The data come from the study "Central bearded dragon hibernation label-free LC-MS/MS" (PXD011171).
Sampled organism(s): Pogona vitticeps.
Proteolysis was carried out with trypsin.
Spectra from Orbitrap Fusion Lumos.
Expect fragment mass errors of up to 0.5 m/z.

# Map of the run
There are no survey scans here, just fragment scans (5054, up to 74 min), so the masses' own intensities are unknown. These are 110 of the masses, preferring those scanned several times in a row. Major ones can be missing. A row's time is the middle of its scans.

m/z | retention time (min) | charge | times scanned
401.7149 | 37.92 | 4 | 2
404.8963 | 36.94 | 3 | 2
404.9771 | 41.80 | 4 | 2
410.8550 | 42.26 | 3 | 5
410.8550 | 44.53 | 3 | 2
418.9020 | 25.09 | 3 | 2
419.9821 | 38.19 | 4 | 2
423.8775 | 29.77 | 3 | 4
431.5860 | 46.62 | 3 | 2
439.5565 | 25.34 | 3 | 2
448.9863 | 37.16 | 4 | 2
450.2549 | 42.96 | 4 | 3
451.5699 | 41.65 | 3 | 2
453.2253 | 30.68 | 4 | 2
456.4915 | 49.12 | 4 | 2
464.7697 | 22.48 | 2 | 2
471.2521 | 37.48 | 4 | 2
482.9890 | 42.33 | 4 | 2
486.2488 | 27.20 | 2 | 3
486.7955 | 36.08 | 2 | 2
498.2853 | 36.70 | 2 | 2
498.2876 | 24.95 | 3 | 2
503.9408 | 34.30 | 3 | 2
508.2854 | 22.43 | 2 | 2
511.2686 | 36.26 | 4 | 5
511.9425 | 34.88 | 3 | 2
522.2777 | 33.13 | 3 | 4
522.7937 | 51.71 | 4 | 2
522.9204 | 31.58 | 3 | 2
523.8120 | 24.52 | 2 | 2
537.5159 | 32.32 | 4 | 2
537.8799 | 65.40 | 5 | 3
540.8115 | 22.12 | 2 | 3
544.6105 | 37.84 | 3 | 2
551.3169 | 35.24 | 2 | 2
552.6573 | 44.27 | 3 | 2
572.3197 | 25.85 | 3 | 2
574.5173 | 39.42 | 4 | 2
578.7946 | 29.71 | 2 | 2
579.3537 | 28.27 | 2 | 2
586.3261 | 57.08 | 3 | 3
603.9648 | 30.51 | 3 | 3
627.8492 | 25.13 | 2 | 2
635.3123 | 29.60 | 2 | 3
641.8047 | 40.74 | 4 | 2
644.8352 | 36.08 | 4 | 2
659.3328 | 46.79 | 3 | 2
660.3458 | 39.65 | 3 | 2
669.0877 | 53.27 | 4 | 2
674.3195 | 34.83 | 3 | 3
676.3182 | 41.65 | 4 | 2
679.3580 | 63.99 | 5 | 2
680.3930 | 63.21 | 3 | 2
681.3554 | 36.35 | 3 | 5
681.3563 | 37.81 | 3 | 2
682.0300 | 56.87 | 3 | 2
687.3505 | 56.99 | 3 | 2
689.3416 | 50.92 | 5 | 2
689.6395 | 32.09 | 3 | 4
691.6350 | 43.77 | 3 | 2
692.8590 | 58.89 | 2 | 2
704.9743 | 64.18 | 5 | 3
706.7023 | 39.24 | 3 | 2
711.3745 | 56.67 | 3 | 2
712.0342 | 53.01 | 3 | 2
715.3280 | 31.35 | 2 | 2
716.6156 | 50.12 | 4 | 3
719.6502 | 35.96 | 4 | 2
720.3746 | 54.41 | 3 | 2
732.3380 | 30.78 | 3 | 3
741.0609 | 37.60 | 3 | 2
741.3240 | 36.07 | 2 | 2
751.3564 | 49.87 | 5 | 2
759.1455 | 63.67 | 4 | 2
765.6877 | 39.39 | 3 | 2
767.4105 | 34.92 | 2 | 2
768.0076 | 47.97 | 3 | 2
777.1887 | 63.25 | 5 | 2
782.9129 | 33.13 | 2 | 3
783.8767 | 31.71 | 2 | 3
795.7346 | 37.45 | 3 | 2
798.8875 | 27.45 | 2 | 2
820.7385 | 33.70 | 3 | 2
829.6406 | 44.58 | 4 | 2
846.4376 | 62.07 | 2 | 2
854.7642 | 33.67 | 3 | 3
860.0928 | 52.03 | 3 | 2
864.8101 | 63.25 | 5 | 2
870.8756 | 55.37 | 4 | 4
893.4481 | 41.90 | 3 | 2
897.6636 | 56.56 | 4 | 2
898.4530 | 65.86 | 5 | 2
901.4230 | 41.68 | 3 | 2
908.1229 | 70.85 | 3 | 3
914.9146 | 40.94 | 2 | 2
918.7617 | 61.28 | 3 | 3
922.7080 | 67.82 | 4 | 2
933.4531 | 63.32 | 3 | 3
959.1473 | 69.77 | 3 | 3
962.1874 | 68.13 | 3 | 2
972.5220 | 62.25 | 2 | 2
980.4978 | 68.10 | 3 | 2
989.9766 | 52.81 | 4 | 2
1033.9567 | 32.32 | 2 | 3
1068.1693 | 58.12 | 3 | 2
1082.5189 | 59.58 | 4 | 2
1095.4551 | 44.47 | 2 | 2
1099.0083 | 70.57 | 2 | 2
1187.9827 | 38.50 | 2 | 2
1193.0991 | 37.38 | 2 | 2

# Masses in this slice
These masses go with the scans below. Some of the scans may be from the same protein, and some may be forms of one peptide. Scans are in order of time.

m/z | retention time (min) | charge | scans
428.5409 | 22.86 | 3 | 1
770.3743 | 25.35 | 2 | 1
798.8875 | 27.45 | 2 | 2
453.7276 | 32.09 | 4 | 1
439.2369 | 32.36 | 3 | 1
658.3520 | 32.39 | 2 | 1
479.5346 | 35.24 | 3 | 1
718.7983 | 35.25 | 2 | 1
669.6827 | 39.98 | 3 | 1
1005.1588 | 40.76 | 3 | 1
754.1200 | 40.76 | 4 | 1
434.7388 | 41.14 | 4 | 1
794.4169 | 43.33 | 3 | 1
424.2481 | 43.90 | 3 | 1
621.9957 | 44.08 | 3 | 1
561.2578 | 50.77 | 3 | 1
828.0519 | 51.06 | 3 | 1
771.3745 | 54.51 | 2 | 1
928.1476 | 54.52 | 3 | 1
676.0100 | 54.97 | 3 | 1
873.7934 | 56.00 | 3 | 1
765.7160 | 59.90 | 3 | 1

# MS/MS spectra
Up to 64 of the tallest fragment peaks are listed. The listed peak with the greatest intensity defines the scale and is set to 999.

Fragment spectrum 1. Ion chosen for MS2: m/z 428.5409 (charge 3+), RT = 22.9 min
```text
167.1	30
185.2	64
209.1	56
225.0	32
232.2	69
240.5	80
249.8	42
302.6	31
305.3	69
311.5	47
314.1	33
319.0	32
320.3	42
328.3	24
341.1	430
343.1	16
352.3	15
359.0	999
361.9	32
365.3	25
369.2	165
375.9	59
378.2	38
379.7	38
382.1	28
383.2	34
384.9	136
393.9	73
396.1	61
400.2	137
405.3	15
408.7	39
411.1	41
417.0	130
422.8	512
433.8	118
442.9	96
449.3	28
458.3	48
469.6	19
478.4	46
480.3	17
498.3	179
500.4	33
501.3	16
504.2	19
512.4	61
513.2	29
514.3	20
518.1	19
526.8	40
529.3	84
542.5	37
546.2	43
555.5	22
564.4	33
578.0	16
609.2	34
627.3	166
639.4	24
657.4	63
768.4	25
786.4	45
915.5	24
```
Assignments: 422.8 -> precursor-H2O+++, 498.3 -> y4, 627.3 -> y5, 369.2 -> y3, 400.2 -> b3, 384.9 -> b6-H2O++, 433.8 -> y7-H2O++, 442.9 -> y7++, 529.3 -> b4, 393.9 -> b6++, 232.2 -> y2, 185.2 -> y3++, 657.4 -> b5, 458.3 -> b7++, 786.4 -> b6, 526.8 -> b8++, 383.2 -> b3-NH3, 314.1 -> y5++, 500.4 -> y8++, 768.4 -> b6-H2O, 915.5 -> b7
Likeliest peptide: QRDEKEEHGR
How sure: almost certain, 99%
Source protein: Heterogeneous nuclear ribonucleoprotein U-like protein 2 isoform X1 (HNRNPUL2, A0ABM5F445)

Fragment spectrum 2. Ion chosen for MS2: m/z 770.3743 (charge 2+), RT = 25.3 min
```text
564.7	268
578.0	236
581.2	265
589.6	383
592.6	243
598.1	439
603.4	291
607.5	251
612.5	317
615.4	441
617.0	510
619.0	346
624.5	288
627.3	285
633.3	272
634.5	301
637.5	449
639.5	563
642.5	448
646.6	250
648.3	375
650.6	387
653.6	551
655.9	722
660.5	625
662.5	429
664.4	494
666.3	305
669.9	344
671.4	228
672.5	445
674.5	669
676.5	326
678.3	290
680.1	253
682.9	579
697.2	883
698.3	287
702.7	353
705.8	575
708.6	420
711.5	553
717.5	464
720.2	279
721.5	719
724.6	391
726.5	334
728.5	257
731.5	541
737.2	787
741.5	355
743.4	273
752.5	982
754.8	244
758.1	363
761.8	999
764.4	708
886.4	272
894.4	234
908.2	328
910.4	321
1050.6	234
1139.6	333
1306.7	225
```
Assignments: 761.8 -> precursor-H2O++, 1139.6 -> y9, 910.4 -> y7, 1050.6 -> b9, 1306.7 -> b11
Likeliest peptide: SQNANDKYEKQSK
How sure: almost certain, 99%
Source protein: Protein POLR1D (LOC110076454, A0A6J0TB54)

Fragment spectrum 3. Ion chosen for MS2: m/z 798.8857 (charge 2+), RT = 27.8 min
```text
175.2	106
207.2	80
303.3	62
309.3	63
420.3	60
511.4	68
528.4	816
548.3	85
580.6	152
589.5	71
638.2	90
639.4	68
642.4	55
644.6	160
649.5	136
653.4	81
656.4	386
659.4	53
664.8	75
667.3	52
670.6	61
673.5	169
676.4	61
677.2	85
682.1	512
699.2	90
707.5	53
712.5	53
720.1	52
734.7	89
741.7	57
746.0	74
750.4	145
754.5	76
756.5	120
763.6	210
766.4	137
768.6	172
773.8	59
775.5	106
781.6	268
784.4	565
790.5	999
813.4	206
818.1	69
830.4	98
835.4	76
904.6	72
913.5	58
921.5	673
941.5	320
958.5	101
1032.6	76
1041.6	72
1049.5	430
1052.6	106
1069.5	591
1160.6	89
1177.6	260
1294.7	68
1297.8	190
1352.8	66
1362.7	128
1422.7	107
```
Assignments: 528.4 -> y4, 921.5 -> y7, 1069.5 -> b9, 784.4 -> y6, 682.1 -> y11++, 1049.5 -> y8, 656.4 -> y5, 941.5 -> b8, 1177.6 -> y9, 763.6 -> y12++, 813.4 -> b7, 766.4 -> y6-H2O, 1362.7 -> y11, 1422.7 -> b12, 1052.6 -> b9-NH3, 175.2 -> y1, 1160.6 -> y9-NH3, 548.3 -> b5, 653.4 -> y10++, 207.2 -> a2, 1032.6 -> y8-NH3, 1041.6 -> a9, 904.6 -> y7-NH3, 589.5 -> y9++, 639.4 -> y5-NH3, 511.4 -> y4-NH3, 1294.7 -> b11, 303.3 -> y2, 676.4 -> b6, 420.3 -> b4, 913.5 -> a8, 659.4 -> b6-NH3
Likeliest peptide: AYGQQQHQQPQQR
How sure: almost certain, 99%
Source protein: Heterogeneous nuclear ribonucleoprotein U-like protein 2 isoform X1 (HNRNPUL2, A0ABM5F445)

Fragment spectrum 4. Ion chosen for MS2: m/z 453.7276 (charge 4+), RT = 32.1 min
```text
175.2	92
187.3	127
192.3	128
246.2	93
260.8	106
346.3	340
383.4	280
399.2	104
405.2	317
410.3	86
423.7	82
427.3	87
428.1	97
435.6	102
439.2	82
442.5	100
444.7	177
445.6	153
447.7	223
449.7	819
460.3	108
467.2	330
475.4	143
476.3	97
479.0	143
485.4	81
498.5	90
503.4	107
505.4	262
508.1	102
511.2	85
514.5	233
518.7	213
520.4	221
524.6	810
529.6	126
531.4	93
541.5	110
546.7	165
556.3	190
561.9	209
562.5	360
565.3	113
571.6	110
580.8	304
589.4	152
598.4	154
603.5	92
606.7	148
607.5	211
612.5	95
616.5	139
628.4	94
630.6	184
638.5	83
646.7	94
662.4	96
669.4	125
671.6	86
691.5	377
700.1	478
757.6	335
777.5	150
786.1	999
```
Assignments: 786.1 -> y14++, 449.7 -> precursor-H2O++++, 524.6 -> y14+++, 700.1 -> y12++, 757.6 -> y13++, 467.2 -> y12+++, 405.2 -> y10+++, 383.4 -> y3, 520.4 -> y4, 607.5 -> y5, 669.4 -> b7-H2O, 246.2 -> y2, 603.5 -> b11++, 175.2 -> y1, 671.6 -> y11++, 485.4 -> y8++
Likeliest peptide: KLGDGESRTNFSHHAR
How sure: almost certain, 99%
Source protein: Lamin isoform X1 (LMNA, A0ABM5F3T8)

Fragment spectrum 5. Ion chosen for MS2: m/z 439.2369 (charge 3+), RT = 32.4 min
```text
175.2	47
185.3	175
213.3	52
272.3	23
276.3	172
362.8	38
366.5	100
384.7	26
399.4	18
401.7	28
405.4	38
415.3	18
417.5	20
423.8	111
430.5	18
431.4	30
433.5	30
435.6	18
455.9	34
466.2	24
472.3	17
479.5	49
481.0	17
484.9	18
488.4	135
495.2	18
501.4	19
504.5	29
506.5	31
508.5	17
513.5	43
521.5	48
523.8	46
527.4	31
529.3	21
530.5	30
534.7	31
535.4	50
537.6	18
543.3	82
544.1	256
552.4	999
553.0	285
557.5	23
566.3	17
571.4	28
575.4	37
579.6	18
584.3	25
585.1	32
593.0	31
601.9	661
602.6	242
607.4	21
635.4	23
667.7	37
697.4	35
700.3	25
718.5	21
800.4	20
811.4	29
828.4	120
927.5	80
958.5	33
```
Assignments: 552.4 -> y9++, 601.9 -> y10++, 185.3 -> a2, 276.3 -> y2, 488.4 -> y8++, 423.8 -> y7++, 366.5 -> y6++, 213.3 -> b2, 175.2 -> y1, 405.4 -> y3, 575.4 -> y5, 504.5 -> y4, 571.4 -> b10++
Likeliest peptide: IVQEDRAVETR
How sure: almost certain, 99%
Source protein: Cytoplasmic dynein 1 heavy chain 1 isoform X1 (DYNC1H1, A0ABM5FBK1)

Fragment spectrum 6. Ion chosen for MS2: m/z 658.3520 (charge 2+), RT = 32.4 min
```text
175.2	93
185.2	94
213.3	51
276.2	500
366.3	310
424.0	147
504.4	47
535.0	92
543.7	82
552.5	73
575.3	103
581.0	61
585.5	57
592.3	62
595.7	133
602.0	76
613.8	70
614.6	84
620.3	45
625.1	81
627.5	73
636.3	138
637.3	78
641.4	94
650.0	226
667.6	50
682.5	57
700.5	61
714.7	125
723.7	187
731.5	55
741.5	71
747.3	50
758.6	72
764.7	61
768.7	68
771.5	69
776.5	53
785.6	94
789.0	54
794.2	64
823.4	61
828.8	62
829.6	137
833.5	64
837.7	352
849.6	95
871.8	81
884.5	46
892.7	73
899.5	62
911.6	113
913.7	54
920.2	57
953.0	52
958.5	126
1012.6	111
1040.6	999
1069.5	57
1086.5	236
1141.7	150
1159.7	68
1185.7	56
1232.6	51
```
The same neutral mass as scan 5, in a different charge state and at about the same time. Shared peaks include scan 5's y1, y2, y4, y5, y6++, y7++, y9++ and y10++.
Assignments: 1040.6 -> b9, 276.2 -> y2, 366.3 -> y6++, 1086.5 -> y9-NH3, 1141.7 -> b10, 424.0 -> y7++, 958.5 -> y8-NH3, 911.6 -> b8, 1012.6 -> a9, 575.3 -> y5, 185.2 -> a2, 175.2 -> y1, 602.0 -> y10++, 552.5 -> y9++, 741.5 -> b6, 585.5 -> b5, 1185.7 -> y10-NH3, 731.5 -> y6, 213.3 -> b2, 504.4 -> y4
Likeliest peptide: IVQEDRAVETR
How sure: almost certain, 99%
Source protein: Cytoplasmic dynein 1 heavy chain 1 isoform X1 (DYNC1H1, A0ABM5FBK1)

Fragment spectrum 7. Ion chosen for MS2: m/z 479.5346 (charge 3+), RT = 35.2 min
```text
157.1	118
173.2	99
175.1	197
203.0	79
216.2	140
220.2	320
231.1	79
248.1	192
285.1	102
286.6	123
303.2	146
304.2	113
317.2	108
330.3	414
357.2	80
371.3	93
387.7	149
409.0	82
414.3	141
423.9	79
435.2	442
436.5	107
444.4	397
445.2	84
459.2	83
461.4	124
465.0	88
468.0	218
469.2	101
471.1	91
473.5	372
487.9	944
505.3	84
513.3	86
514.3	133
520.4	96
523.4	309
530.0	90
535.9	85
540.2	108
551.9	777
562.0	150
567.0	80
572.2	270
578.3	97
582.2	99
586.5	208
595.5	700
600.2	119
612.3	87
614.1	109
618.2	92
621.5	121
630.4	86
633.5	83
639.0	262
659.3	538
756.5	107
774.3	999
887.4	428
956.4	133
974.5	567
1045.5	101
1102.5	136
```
Assignments: 774.3 -> y6, 487.9 -> y8++, 551.9 -> y10++, 595.5 -> y11++, 974.5 -> y8, 659.3 -> y5, 435.2 -> y3, 887.4 -> y7, 330.3 -> y5++, 444.4 -> y7++, 473.5 -> precursor-H2O+++, 220.2 -> a2, 523.4 -> y9++, 572.2 -> y4, 639.0 -> y12++, 175.1 -> y1, 248.1 -> b2, 387.7 -> y6++, 1102.5 -> y10, 956.4 -> y8-H2O, 157.1 -> y1-H2O, 304.2 -> y2, 1045.5 -> y9, 231.1 -> b2-NH3
Likeliest peptide: C[Carbamidomethyl]SSGASLDSHMER
How sure: almost certain, 99%
Source protein: Small G protein signaling modulator 1 isoform X1 (SGSM1, A0ABM5F281)

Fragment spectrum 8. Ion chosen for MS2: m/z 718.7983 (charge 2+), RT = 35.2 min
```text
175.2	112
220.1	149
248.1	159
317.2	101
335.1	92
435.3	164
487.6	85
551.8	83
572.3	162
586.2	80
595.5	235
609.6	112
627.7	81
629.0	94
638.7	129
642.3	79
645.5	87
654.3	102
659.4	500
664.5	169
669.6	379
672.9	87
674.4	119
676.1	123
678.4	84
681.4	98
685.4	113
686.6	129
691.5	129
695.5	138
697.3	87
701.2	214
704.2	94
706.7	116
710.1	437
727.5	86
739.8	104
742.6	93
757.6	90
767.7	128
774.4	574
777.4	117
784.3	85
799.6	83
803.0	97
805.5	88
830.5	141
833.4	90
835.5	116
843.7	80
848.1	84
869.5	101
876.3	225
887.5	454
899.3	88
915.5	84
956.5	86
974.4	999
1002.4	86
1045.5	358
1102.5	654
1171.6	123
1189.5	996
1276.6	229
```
The same neutral mass as scan 7, at another charge and at about the same time. The peaks in common include that scan's y5, y6, y7, y8, y9, y10, y10++ and y11++.
Assignments: 974.4 -> y8, 1189.5 -> y11, 1102.5 -> y10, 774.4 -> y6, 659.4 -> y5, 887.5 -> y7, 710.1 -> precursor-H2O++, 1045.5 -> y9, 595.5 -> y11++, 1276.6 -> y12, 435.3 -> y3, 572.3 -> y4, 248.1 -> b2, 220.1 -> a2, 1171.6 -> y11-H2O, 175.2 -> y1, 317.2 -> b3-H2O, 335.1 -> b3, 956.5 -> y8-H2O, 1002.4 -> b10, 551.8 -> y10++, 586.2 -> y11-H2O++, 642.3 -> y5-NH3
Likeliest peptide: C[Carbamidomethyl]SSGASLDSHMER
How sure: almost certain, 99%
Source protein: Small G protein signaling modulator 1 isoform X1 (SGSM1, A0ABM5F281)

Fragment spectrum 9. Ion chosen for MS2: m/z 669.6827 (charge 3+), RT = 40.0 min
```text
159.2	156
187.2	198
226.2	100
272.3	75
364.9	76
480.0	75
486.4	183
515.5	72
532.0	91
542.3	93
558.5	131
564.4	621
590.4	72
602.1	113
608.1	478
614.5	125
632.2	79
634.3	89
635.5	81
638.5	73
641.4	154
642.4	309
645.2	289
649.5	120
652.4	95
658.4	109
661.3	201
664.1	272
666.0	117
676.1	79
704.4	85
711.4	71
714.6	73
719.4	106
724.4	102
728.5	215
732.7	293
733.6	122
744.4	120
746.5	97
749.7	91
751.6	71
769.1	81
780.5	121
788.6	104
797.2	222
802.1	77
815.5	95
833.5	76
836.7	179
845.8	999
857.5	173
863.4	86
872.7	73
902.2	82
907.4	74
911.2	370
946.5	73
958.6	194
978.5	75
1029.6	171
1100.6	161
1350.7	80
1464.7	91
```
Assignments: 845.8 -> y15++, 564.4 -> y15+++, 608.1 -> y16+++, 911.2 -> y16++, 732.7 -> y13++, 664.1 -> precursor-H2O+++, 797.2 -> y14++, 728.5 -> y6, 187.2 -> b2, 958.6 -> y8, 486.4 -> y4, 836.7 -> y15-H2O++, 857.5 -> y7, 1029.6 -> y9, 1100.6 -> y10, 159.2 -> a2, 614.5 -> y5, 744.4 -> b7, 1464.7 -> y13, 532.0 -> y14+++, 902.2 -> y16-H2O++, 1350.7 -> y12, 676.1 -> y12++, 364.9 -> y6++, 480.0 -> y8++, 978.5 -> b9, 272.3 -> y2, 907.4 -> b8, 515.5 -> y9++, 711.4 -> y6-NH3
Likeliest peptide: SVMPKNSYAATENKTLPR
How sure: almost certain, 99%
Source protein: BAR/IMD domain-containing adapter protein 2 (BAIAP2, A0ABM5FN34)

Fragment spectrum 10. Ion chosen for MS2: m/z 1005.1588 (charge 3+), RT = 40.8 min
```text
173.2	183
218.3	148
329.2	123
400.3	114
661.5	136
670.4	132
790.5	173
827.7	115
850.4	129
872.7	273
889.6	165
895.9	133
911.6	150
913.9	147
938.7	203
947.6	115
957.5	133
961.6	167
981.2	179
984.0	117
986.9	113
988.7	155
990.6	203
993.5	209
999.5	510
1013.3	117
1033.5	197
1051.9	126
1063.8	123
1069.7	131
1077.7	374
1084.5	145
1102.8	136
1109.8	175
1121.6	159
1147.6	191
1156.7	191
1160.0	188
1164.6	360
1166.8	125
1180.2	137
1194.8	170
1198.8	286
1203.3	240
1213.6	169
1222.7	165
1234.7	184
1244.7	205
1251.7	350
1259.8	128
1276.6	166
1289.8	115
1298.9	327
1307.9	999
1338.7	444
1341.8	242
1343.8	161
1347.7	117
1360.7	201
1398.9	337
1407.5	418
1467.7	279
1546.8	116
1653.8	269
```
Assignments: 1307.9 -> y26++, 999.5 -> precursor-H2O+++, 1338.7 -> y13, 1407.5 -> y29++, 1077.7 -> y10, 1164.6 -> y11, 1251.7 -> y12, 1398.9 -> b29++, 1298.9 -> y26-H2O++, 1467.7 -> y14, 1653.8 -> y16, 990.6 -> y9, 938.7 -> y29+++, 1360.7 -> b15, 1147.6 -> y11-NH3, 1156.7 -> b13, 1160.0 -> y23++, 1234.7 -> y12-NH3, 173.2 -> a2, 790.5 -> y7, 1213.6 -> b14, 889.6 -> y8, 911.6 -> b10, 218.3 -> y2, 661.5 -> y6, 895.9 -> y27+++, 1069.7 -> b12, 1051.9 -> y21++, 329.2 -> b4, 1546.8 -> b17, 827.7 -> y16++, 400.3 -> b5
Likeliest peptide: SIGAAPAKSQSASGFGEESSSSTVETKVDAK
How sure: almost certain, 99%
Source protein: Cytoskeleton-associated protein 5 isoform X1 (CKAP5, A0A6J0U605)

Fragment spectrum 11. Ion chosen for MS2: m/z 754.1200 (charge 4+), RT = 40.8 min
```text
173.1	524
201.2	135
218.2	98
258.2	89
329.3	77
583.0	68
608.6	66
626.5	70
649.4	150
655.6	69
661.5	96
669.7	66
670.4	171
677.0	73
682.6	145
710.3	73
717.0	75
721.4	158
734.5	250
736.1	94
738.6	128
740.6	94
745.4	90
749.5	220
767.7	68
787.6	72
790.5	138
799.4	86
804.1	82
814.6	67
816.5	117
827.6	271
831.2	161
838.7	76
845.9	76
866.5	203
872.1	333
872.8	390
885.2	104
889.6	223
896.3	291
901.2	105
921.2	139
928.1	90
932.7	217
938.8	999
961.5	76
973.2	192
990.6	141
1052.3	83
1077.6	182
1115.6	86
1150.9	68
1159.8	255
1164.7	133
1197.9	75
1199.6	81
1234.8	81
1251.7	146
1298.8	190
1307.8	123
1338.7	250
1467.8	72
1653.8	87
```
Same neutral mass as scan 10, in a different charge state and at about the same time. Shared peaks include scan 10's y13, y14, y16, y16++, y21++, y23++, y26++ and y29+++.
Assignments: 938.8 -> y29+++, 173.1 -> a2, 872.1 -> y26+++, 827.6 -> y16++, 1159.8 -> y23++, 1338.7 -> y13, 734.5 -> y14++, 889.6 -> y8, 973.2 -> y19++, 1298.8 -> y26-H2O++, 1077.6 -> y10, 1251.7 -> y12, 990.6 -> y9, 790.5 -> y7, 201.2 -> b2, 1164.7 -> y11, 1307.8 -> y26++, 901.2 -> y17++, 218.2 -> y2, 661.5 -> y6, 258.2 -> b3, 1653.8 -> y16, 1052.3 -> y21++, 329.3 -> b4, 838.7 -> b18++, 1467.8 -> y14, 626.5 -> y12++, 583.0 -> y11++
Likeliest peptide: SIGAAPAKSQSASGFGEESSSSTVETKVDAK
How sure: almost certain, 99%
Source protein: Cytoskeleton-associated protein 5 isoform X1 (CKAP5, A0A6J0U605)

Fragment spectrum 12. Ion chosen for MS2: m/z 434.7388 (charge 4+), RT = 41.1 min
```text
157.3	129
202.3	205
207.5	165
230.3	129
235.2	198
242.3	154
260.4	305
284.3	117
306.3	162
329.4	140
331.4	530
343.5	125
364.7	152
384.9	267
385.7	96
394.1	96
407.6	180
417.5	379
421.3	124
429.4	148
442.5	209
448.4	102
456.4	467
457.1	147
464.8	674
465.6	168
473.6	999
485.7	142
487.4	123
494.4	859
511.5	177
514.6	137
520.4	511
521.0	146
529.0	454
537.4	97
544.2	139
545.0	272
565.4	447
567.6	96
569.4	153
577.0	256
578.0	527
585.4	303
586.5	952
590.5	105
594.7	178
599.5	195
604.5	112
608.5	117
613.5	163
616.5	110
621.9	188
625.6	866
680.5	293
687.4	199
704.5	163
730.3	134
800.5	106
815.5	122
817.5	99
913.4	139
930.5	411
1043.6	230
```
Assignments: 586.5 -> b10++, 494.4 -> y4, 464.8 -> b8++, 331.4 -> y3, 529.0 -> b9++, 565.4 -> y5, 260.4 -> y2, 680.5 -> y6, 442.5 -> b4, 621.9 -> b11++, 704.5 -> y12++, 242.3 -> b2, 329.4 -> b3, 343.5 -> b6++, 604.5 -> y10++
Likeliest peptide: KLSISRENQDAYAIK
How sure: almost certain, 99%
Source protein: acetyl-CoA C-acetyltransferase (ACAT1, A0A6J0UHU2)

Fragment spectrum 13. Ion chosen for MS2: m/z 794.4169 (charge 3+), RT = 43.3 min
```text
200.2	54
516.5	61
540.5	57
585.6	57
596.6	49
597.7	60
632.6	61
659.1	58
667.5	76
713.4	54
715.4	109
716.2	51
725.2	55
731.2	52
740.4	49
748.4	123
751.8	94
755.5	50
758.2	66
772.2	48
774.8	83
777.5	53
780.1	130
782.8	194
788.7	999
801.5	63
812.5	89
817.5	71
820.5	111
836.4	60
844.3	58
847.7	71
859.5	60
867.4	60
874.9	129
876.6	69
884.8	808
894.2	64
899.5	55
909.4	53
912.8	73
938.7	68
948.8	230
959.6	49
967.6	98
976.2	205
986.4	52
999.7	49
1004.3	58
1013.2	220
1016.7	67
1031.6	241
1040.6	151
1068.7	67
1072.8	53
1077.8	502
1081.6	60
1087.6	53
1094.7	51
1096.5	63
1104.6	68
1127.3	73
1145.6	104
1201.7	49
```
Assignments: 788.7 -> precursor-H2O+++, 884.8 -> y15++, 1077.8 -> y18++, 1031.6 -> y9, 948.8 -> y16++, 1013.2 -> y17++, 874.9 -> b15++, 748.4 -> y6, 715.4 -> b12-H2O++, 1145.6 -> y10, 967.6 -> a8, 751.8 -> y19+++, 1127.3 -> y19++, 847.7 -> y7, 817.5 -> b14++, 200.2 -> a2, 772.2 -> y13++
Likeliest peptide: QVEEKPQRIQNPSVNTNMLR
How sure: almost certain, 99%
Source protein: Cytoskeleton-associated protein 5 isoform X1 (CKAP5, A0A6J0U605)

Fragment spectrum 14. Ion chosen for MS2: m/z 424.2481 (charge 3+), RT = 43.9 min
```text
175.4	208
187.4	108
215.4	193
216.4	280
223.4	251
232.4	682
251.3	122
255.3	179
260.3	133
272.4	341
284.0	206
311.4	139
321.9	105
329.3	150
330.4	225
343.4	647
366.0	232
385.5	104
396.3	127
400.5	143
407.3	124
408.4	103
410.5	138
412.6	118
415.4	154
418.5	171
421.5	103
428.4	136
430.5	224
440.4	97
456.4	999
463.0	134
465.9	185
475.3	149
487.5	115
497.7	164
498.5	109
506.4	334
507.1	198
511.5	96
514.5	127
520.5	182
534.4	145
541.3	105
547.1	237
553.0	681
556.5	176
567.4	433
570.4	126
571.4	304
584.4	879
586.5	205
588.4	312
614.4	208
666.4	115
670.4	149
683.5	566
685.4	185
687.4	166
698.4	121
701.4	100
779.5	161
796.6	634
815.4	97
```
Assignments: 456.4 -> y4, 584.4 -> y5, 232.4 -> a2, 343.4 -> y3, 796.6 -> y7, 683.5 -> y6, 272.4 -> y2, 506.4 -> y9++, 588.4 -> b5, 175.4 -> y1, 418.5 -> precursor-H2O+++, 687.4 -> b6, 475.3 -> b4, 463.0 -> y8++, 260.3 -> b2, 815.4 -> b7
Likeliest peptide: C[Carbamidomethyl]VSKLVQIAPR
How sure: almost certain, 99%
Source protein: Heterogeneous nuclear ribonucleoprotein U-like protein 2 isoform X1 (HNRNPUL2, A0ABM5F445)

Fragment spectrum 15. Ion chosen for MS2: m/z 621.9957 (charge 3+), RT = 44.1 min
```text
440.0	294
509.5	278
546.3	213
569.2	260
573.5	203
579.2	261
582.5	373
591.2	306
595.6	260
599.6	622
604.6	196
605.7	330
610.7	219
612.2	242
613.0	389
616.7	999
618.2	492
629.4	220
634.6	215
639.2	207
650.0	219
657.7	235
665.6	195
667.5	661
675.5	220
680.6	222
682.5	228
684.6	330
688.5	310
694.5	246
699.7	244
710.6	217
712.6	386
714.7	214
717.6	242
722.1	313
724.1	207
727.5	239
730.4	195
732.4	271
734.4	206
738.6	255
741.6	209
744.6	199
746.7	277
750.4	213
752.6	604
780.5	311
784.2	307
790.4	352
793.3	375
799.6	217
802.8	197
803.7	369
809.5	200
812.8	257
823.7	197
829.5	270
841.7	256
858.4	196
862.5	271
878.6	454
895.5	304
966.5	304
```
Assignments: 667.5 -> y5, 599.6 -> b10++, 966.5 -> y8, 895.5 -> y7, 802.8 -> b13++
Likeliest peptide: EVRKQEQANNPFYIK
How sure: less likely, 30%
Source protein: AP-3 complex subunit delta-1 (AP3D1, A0A6J0SJA0), if the peptide is right

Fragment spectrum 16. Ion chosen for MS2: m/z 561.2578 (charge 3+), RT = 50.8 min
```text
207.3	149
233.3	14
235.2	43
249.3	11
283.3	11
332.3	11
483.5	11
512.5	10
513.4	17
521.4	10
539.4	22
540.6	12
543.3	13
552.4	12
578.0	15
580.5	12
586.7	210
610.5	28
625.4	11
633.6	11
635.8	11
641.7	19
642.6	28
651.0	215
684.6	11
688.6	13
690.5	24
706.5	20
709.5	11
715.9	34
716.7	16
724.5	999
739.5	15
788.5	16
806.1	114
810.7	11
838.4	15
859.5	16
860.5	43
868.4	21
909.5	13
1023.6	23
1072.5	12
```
Assignments: 724.5 -> y11++, 651.0 -> y10++, 586.7 -> y9++, 207.3 -> a2, 806.1 -> y12++, 235.2 -> b2, 610.5 -> y5, 539.4 -> y4, 868.4 -> y7, 739.5 -> y6, 1072.5 -> b8
Likeliest peptide: AYFEFREEAYNSR
How sure: almost certain, 99%
Source protein: Heterogeneous nuclear ribonucleoprotein U-like protein 2 isoform X1 (HNRNPUL2, A0ABM5F445)

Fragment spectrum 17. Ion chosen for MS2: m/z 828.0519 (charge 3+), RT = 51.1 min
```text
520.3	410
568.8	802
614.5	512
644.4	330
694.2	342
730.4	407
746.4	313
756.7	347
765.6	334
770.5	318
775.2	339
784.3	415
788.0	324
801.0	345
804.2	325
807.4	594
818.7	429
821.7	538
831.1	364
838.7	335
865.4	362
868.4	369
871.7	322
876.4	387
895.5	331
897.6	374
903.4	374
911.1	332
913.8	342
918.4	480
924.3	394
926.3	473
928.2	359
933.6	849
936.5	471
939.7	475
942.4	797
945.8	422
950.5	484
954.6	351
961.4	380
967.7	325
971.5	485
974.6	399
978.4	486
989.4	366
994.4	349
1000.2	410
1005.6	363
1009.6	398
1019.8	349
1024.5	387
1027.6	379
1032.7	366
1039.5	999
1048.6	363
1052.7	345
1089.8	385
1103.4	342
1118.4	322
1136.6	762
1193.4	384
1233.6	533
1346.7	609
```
Assignments: 1039.5 -> y9, 942.4 -> y8, 1136.6 -> y10, 1346.7 -> b13, 1233.6 -> b12, 730.4 -> y6
Likeliest peptide: SSSTGNLLDKDDIPPPDYSMSSR
How sure: highly likely, 90%
Source protein: BAR/IMD domain-containing adapter protein 2 (BAIAP2, A0ABM5FN34)

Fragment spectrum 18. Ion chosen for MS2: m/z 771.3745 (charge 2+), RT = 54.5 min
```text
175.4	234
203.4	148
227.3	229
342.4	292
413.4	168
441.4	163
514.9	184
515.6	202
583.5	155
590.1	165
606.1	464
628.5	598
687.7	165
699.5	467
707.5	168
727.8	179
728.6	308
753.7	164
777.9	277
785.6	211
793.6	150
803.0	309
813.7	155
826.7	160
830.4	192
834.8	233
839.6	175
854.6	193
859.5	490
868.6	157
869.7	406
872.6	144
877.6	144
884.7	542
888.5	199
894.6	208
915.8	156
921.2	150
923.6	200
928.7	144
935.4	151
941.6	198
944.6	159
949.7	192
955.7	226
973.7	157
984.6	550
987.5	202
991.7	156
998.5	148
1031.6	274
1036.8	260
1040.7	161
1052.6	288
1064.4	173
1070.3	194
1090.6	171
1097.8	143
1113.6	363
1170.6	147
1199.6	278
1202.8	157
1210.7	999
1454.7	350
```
Assignments: 1210.7 -> y11, 628.5 -> y5, 984.6 -> y9, 699.5 -> y6, 606.1 -> y11++, 869.7 -> y8, 1113.6 -> y10
Likeliest peptide: AMEPEDVAAPAVWR
How sure: almost certain, 99%
Source protein: Protein phosphatase 1 regulatory subunit (PPP1R12C, A0ABM5EI55)

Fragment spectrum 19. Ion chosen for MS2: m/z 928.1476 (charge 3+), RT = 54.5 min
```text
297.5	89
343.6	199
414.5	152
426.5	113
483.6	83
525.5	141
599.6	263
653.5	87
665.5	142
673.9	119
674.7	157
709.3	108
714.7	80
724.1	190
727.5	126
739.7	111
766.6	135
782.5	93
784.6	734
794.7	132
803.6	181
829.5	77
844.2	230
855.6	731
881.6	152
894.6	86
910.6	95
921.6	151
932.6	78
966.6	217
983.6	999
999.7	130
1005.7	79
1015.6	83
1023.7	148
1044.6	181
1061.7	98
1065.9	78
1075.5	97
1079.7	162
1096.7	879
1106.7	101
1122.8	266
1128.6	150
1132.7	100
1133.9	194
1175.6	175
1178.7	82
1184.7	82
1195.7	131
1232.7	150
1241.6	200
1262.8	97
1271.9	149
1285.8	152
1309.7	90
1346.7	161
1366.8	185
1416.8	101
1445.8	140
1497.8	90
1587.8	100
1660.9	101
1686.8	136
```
Assignments: 983.6 -> y10, 1096.7 -> y11, 784.6 -> y8, 855.6 -> y9, 1122.8 -> b11, 599.6 -> y6, 844.2 -> b16++, 966.6 -> y10-NH3, 1366.8 -> y14, 1079.7 -> y11-NH3, 1285.8 -> b12, 414.5 -> y4, 1023.7 -> b10, 525.5 -> y5-NH3, 766.6 -> b8, 794.7 -> b15++, 1195.7 -> y12, 727.5 -> y7, 709.3 -> b13++, 1416.8 -> b13, 1660.9 -> y16, 1587.8 -> b15, 1309.7 -> y13, 1497.8 -> y15, 894.6 -> b9, 1005.7 -> b10-H2O
Likeliest peptide: AGIPAQEVKEVYMGNVIQAGQGQAPAR
How sure: almost certain, 99%
Source protein: acetyl-CoA C-acetyltransferase (ACAT1, A0A6J0UHU2)

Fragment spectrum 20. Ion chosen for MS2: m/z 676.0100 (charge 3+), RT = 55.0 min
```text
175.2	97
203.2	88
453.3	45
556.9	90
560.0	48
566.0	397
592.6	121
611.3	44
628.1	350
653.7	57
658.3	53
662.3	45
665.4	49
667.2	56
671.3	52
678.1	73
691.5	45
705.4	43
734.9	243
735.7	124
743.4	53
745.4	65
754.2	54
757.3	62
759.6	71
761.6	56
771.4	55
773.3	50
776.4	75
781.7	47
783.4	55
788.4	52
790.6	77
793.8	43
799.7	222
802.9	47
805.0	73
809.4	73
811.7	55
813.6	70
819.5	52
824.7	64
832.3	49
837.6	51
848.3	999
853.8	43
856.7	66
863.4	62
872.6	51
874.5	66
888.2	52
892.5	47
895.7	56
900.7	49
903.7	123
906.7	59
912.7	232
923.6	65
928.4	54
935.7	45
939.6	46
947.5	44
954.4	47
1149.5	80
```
Assignments: 848.3 -> y15++, 566.0 -> y15+++, 628.1 -> y11++, 734.9 -> y13++, 912.7 -> y16++, 799.7 -> y14++, 903.7 -> y16-H2O++, 592.6 -> y10++, 175.2 -> y1, 556.9 -> y9++, 203.2 -> b2
Likeliest peptide: AMEPEDVAAPAVWRQSLR
How sure: highly likely, 90%
Source protein: Protein phosphatase 1 regulatory subunit (PPP1R12C, A0ABM5EI55)

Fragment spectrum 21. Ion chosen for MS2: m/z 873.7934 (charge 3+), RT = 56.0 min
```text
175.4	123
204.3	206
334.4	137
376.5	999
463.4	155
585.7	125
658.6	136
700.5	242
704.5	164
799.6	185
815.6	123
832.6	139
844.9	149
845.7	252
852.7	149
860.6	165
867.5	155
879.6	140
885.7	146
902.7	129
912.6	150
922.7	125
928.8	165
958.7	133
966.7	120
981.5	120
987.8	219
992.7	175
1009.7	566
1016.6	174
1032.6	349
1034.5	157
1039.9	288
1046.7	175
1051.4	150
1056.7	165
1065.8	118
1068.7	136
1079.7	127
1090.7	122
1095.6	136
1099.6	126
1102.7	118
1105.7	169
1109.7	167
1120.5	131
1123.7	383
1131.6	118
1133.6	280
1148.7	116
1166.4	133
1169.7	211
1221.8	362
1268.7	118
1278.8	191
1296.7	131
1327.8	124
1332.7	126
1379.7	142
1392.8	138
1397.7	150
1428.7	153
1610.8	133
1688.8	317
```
Assignments: 1009.7 -> y9, 1123.7 -> y10, 1133.6 -> b11, 845.7 -> b16-H2O++, 700.5 -> y6, 799.6 -> y7, 992.7 -> y9-NH3, 1016.6 -> b10-H2O, 1105.7 -> y10-H2O, 860.6 -> b8, 1034.5 -> b10, 912.6 -> y8, 1397.7 -> b13, 1379.7 -> b13-H2O, 1610.8 -> b15, 1296.7 -> b12, 966.7 -> y18++
Likeliest peptide: FRLPSSDGSSVYTVNPLVVNSQPR
How sure: highly likely, 90%
Source protein: Protein phosphatase 1 regulatory subunit (PPP1R12C, A0ABM5EI55)

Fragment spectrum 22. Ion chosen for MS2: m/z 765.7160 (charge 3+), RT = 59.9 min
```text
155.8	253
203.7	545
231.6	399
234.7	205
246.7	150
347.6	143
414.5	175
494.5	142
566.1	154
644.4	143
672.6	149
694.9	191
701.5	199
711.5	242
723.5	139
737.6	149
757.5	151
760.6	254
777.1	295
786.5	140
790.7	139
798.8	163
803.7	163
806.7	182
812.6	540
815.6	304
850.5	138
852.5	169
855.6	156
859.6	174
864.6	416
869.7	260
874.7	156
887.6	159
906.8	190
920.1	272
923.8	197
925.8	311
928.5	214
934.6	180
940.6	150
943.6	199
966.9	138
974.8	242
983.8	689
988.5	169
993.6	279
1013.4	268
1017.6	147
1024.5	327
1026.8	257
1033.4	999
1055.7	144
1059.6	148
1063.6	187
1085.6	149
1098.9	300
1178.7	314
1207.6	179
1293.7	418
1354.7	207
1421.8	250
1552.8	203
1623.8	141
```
Assignments: 1033.4 -> y19++, 983.8 -> y18++, 812.6 -> y15++, 1293.7 -> y12, 864.6 -> y8, 1178.7 -> y11, 925.8 -> y17++, 1098.9 -> y20++, 777.1 -> y14++, 993.6 -> y9, 1421.8 -> y13, 711.5 -> y13++, 1552.8 -> y14, 644.4 -> a6, 1623.8 -> y15
Likeliest peptide: VMVDNLAMKDGQEGIEAFISK
How sure: almost certain, 99%
Source protein: Enoyl-CoA hydratase domain-containing protein 3, mitochondrial (ECHDC3, A0ABM5GLX2)

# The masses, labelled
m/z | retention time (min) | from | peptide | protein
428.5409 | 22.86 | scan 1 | QRDEKEEHGR | HNRNPUL2
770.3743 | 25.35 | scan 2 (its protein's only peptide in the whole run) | SQNANDKYEKQSK | Protein POLR1D (A0A6J0TB54) (rests on one peptide)
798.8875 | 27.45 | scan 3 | AYGQQQHQQPQQR | HNRNPUL2
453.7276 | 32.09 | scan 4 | KLGDGESRTNFSHHAR | LMNA
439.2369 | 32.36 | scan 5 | IVQEDRAVETR | DYNC1H1
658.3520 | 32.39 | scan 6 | IVQEDRAVETR | DYNC1H1
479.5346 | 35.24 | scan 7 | C[Carbamidomethyl]SSGASLDSHMER | SGSM1
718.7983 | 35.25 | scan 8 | C[Carbamidomethyl]SSGASLDSHMER | SGSM1
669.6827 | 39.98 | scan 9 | SVMPKNSYAATENKTLPR | BAIAP2
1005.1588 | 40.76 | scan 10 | SIGAAPAKSQSASGFGEESSSSTVETKVDAK | CKAP5
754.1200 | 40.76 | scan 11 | SIGAAPAKSQSASGFGEESSSSTVETKVDAK | CKAP5
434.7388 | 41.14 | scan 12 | KLSISRENQDAYAIK | ACAT1
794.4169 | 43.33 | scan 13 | QVEEKPQRIQNPSVNTNMLR | CKAP5
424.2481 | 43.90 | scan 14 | C[Carbamidomethyl]VSKLVQIAPR | HNRNPUL2
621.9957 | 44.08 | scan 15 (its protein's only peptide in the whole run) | EVRKQEQANNPFYIK (only a guess) | AP3D1, if the peptide is right (rests on one peptide)
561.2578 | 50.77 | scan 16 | AYFEFREEAYNSR | HNRNPUL2
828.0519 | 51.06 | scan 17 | SSSTGNLLDKDDIPPPDYSMSSR | BAIAP2
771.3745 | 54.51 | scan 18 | AMEPEDVAAPAVWR | PPP1R12C
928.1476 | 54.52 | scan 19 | AGIPAQEVKEVYMGNVIQAGQGQAPAR | ACAT1
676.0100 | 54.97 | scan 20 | AMEPEDVAAPAVWRQSLR | PPP1R12C
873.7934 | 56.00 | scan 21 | FRLPSSDGSSVYTVNPLVVNSQPR | PPP1R12C
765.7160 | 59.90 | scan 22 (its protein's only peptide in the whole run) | VMVDNLAMKDGQEGIEAFISK | ECHDC3 (rests on one peptide)

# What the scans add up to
- Scans 1, 3, 14 and 16: 4 peptides of Heterogeneous nuclear ribonucleoprotein U-like protein 2 isoform X1 (HNRNPUL2, A0ABM5F445). These scans cover residues 223-245, 538-548 and 708-720 of its 793 residues.
- Scans 9 and 17: 2 peptides of BAR/IMD domain-containing adapter protein 2 (BAIAP2, A0ABM5FN34). These scans cover residues 356-373 and 460-482 of its 573 residues.
- Scans 10, 11 and 13: 2 peptides of Cytoskeleton-associated protein 5 isoform X1 (CKAP5, A0A6J0U605). These scans cover residues 1095-1125 and 1456-1475 of its 2056 residues.
- Scans 12 and 19: 2 peptides of acetyl-CoA C-acetyltransferase (ACAT1, A0A6J0UHU2). These scans cover residues 68-94 and 192-206 of its 416 residues.
- Scans 18, 20 and 21: 3 peptides of Protein phosphatase 1 regulatory subunit (PPP1R12C, A0ABM5EI55). These scans cover residues 457-474 and 696-719 of its 914 residues.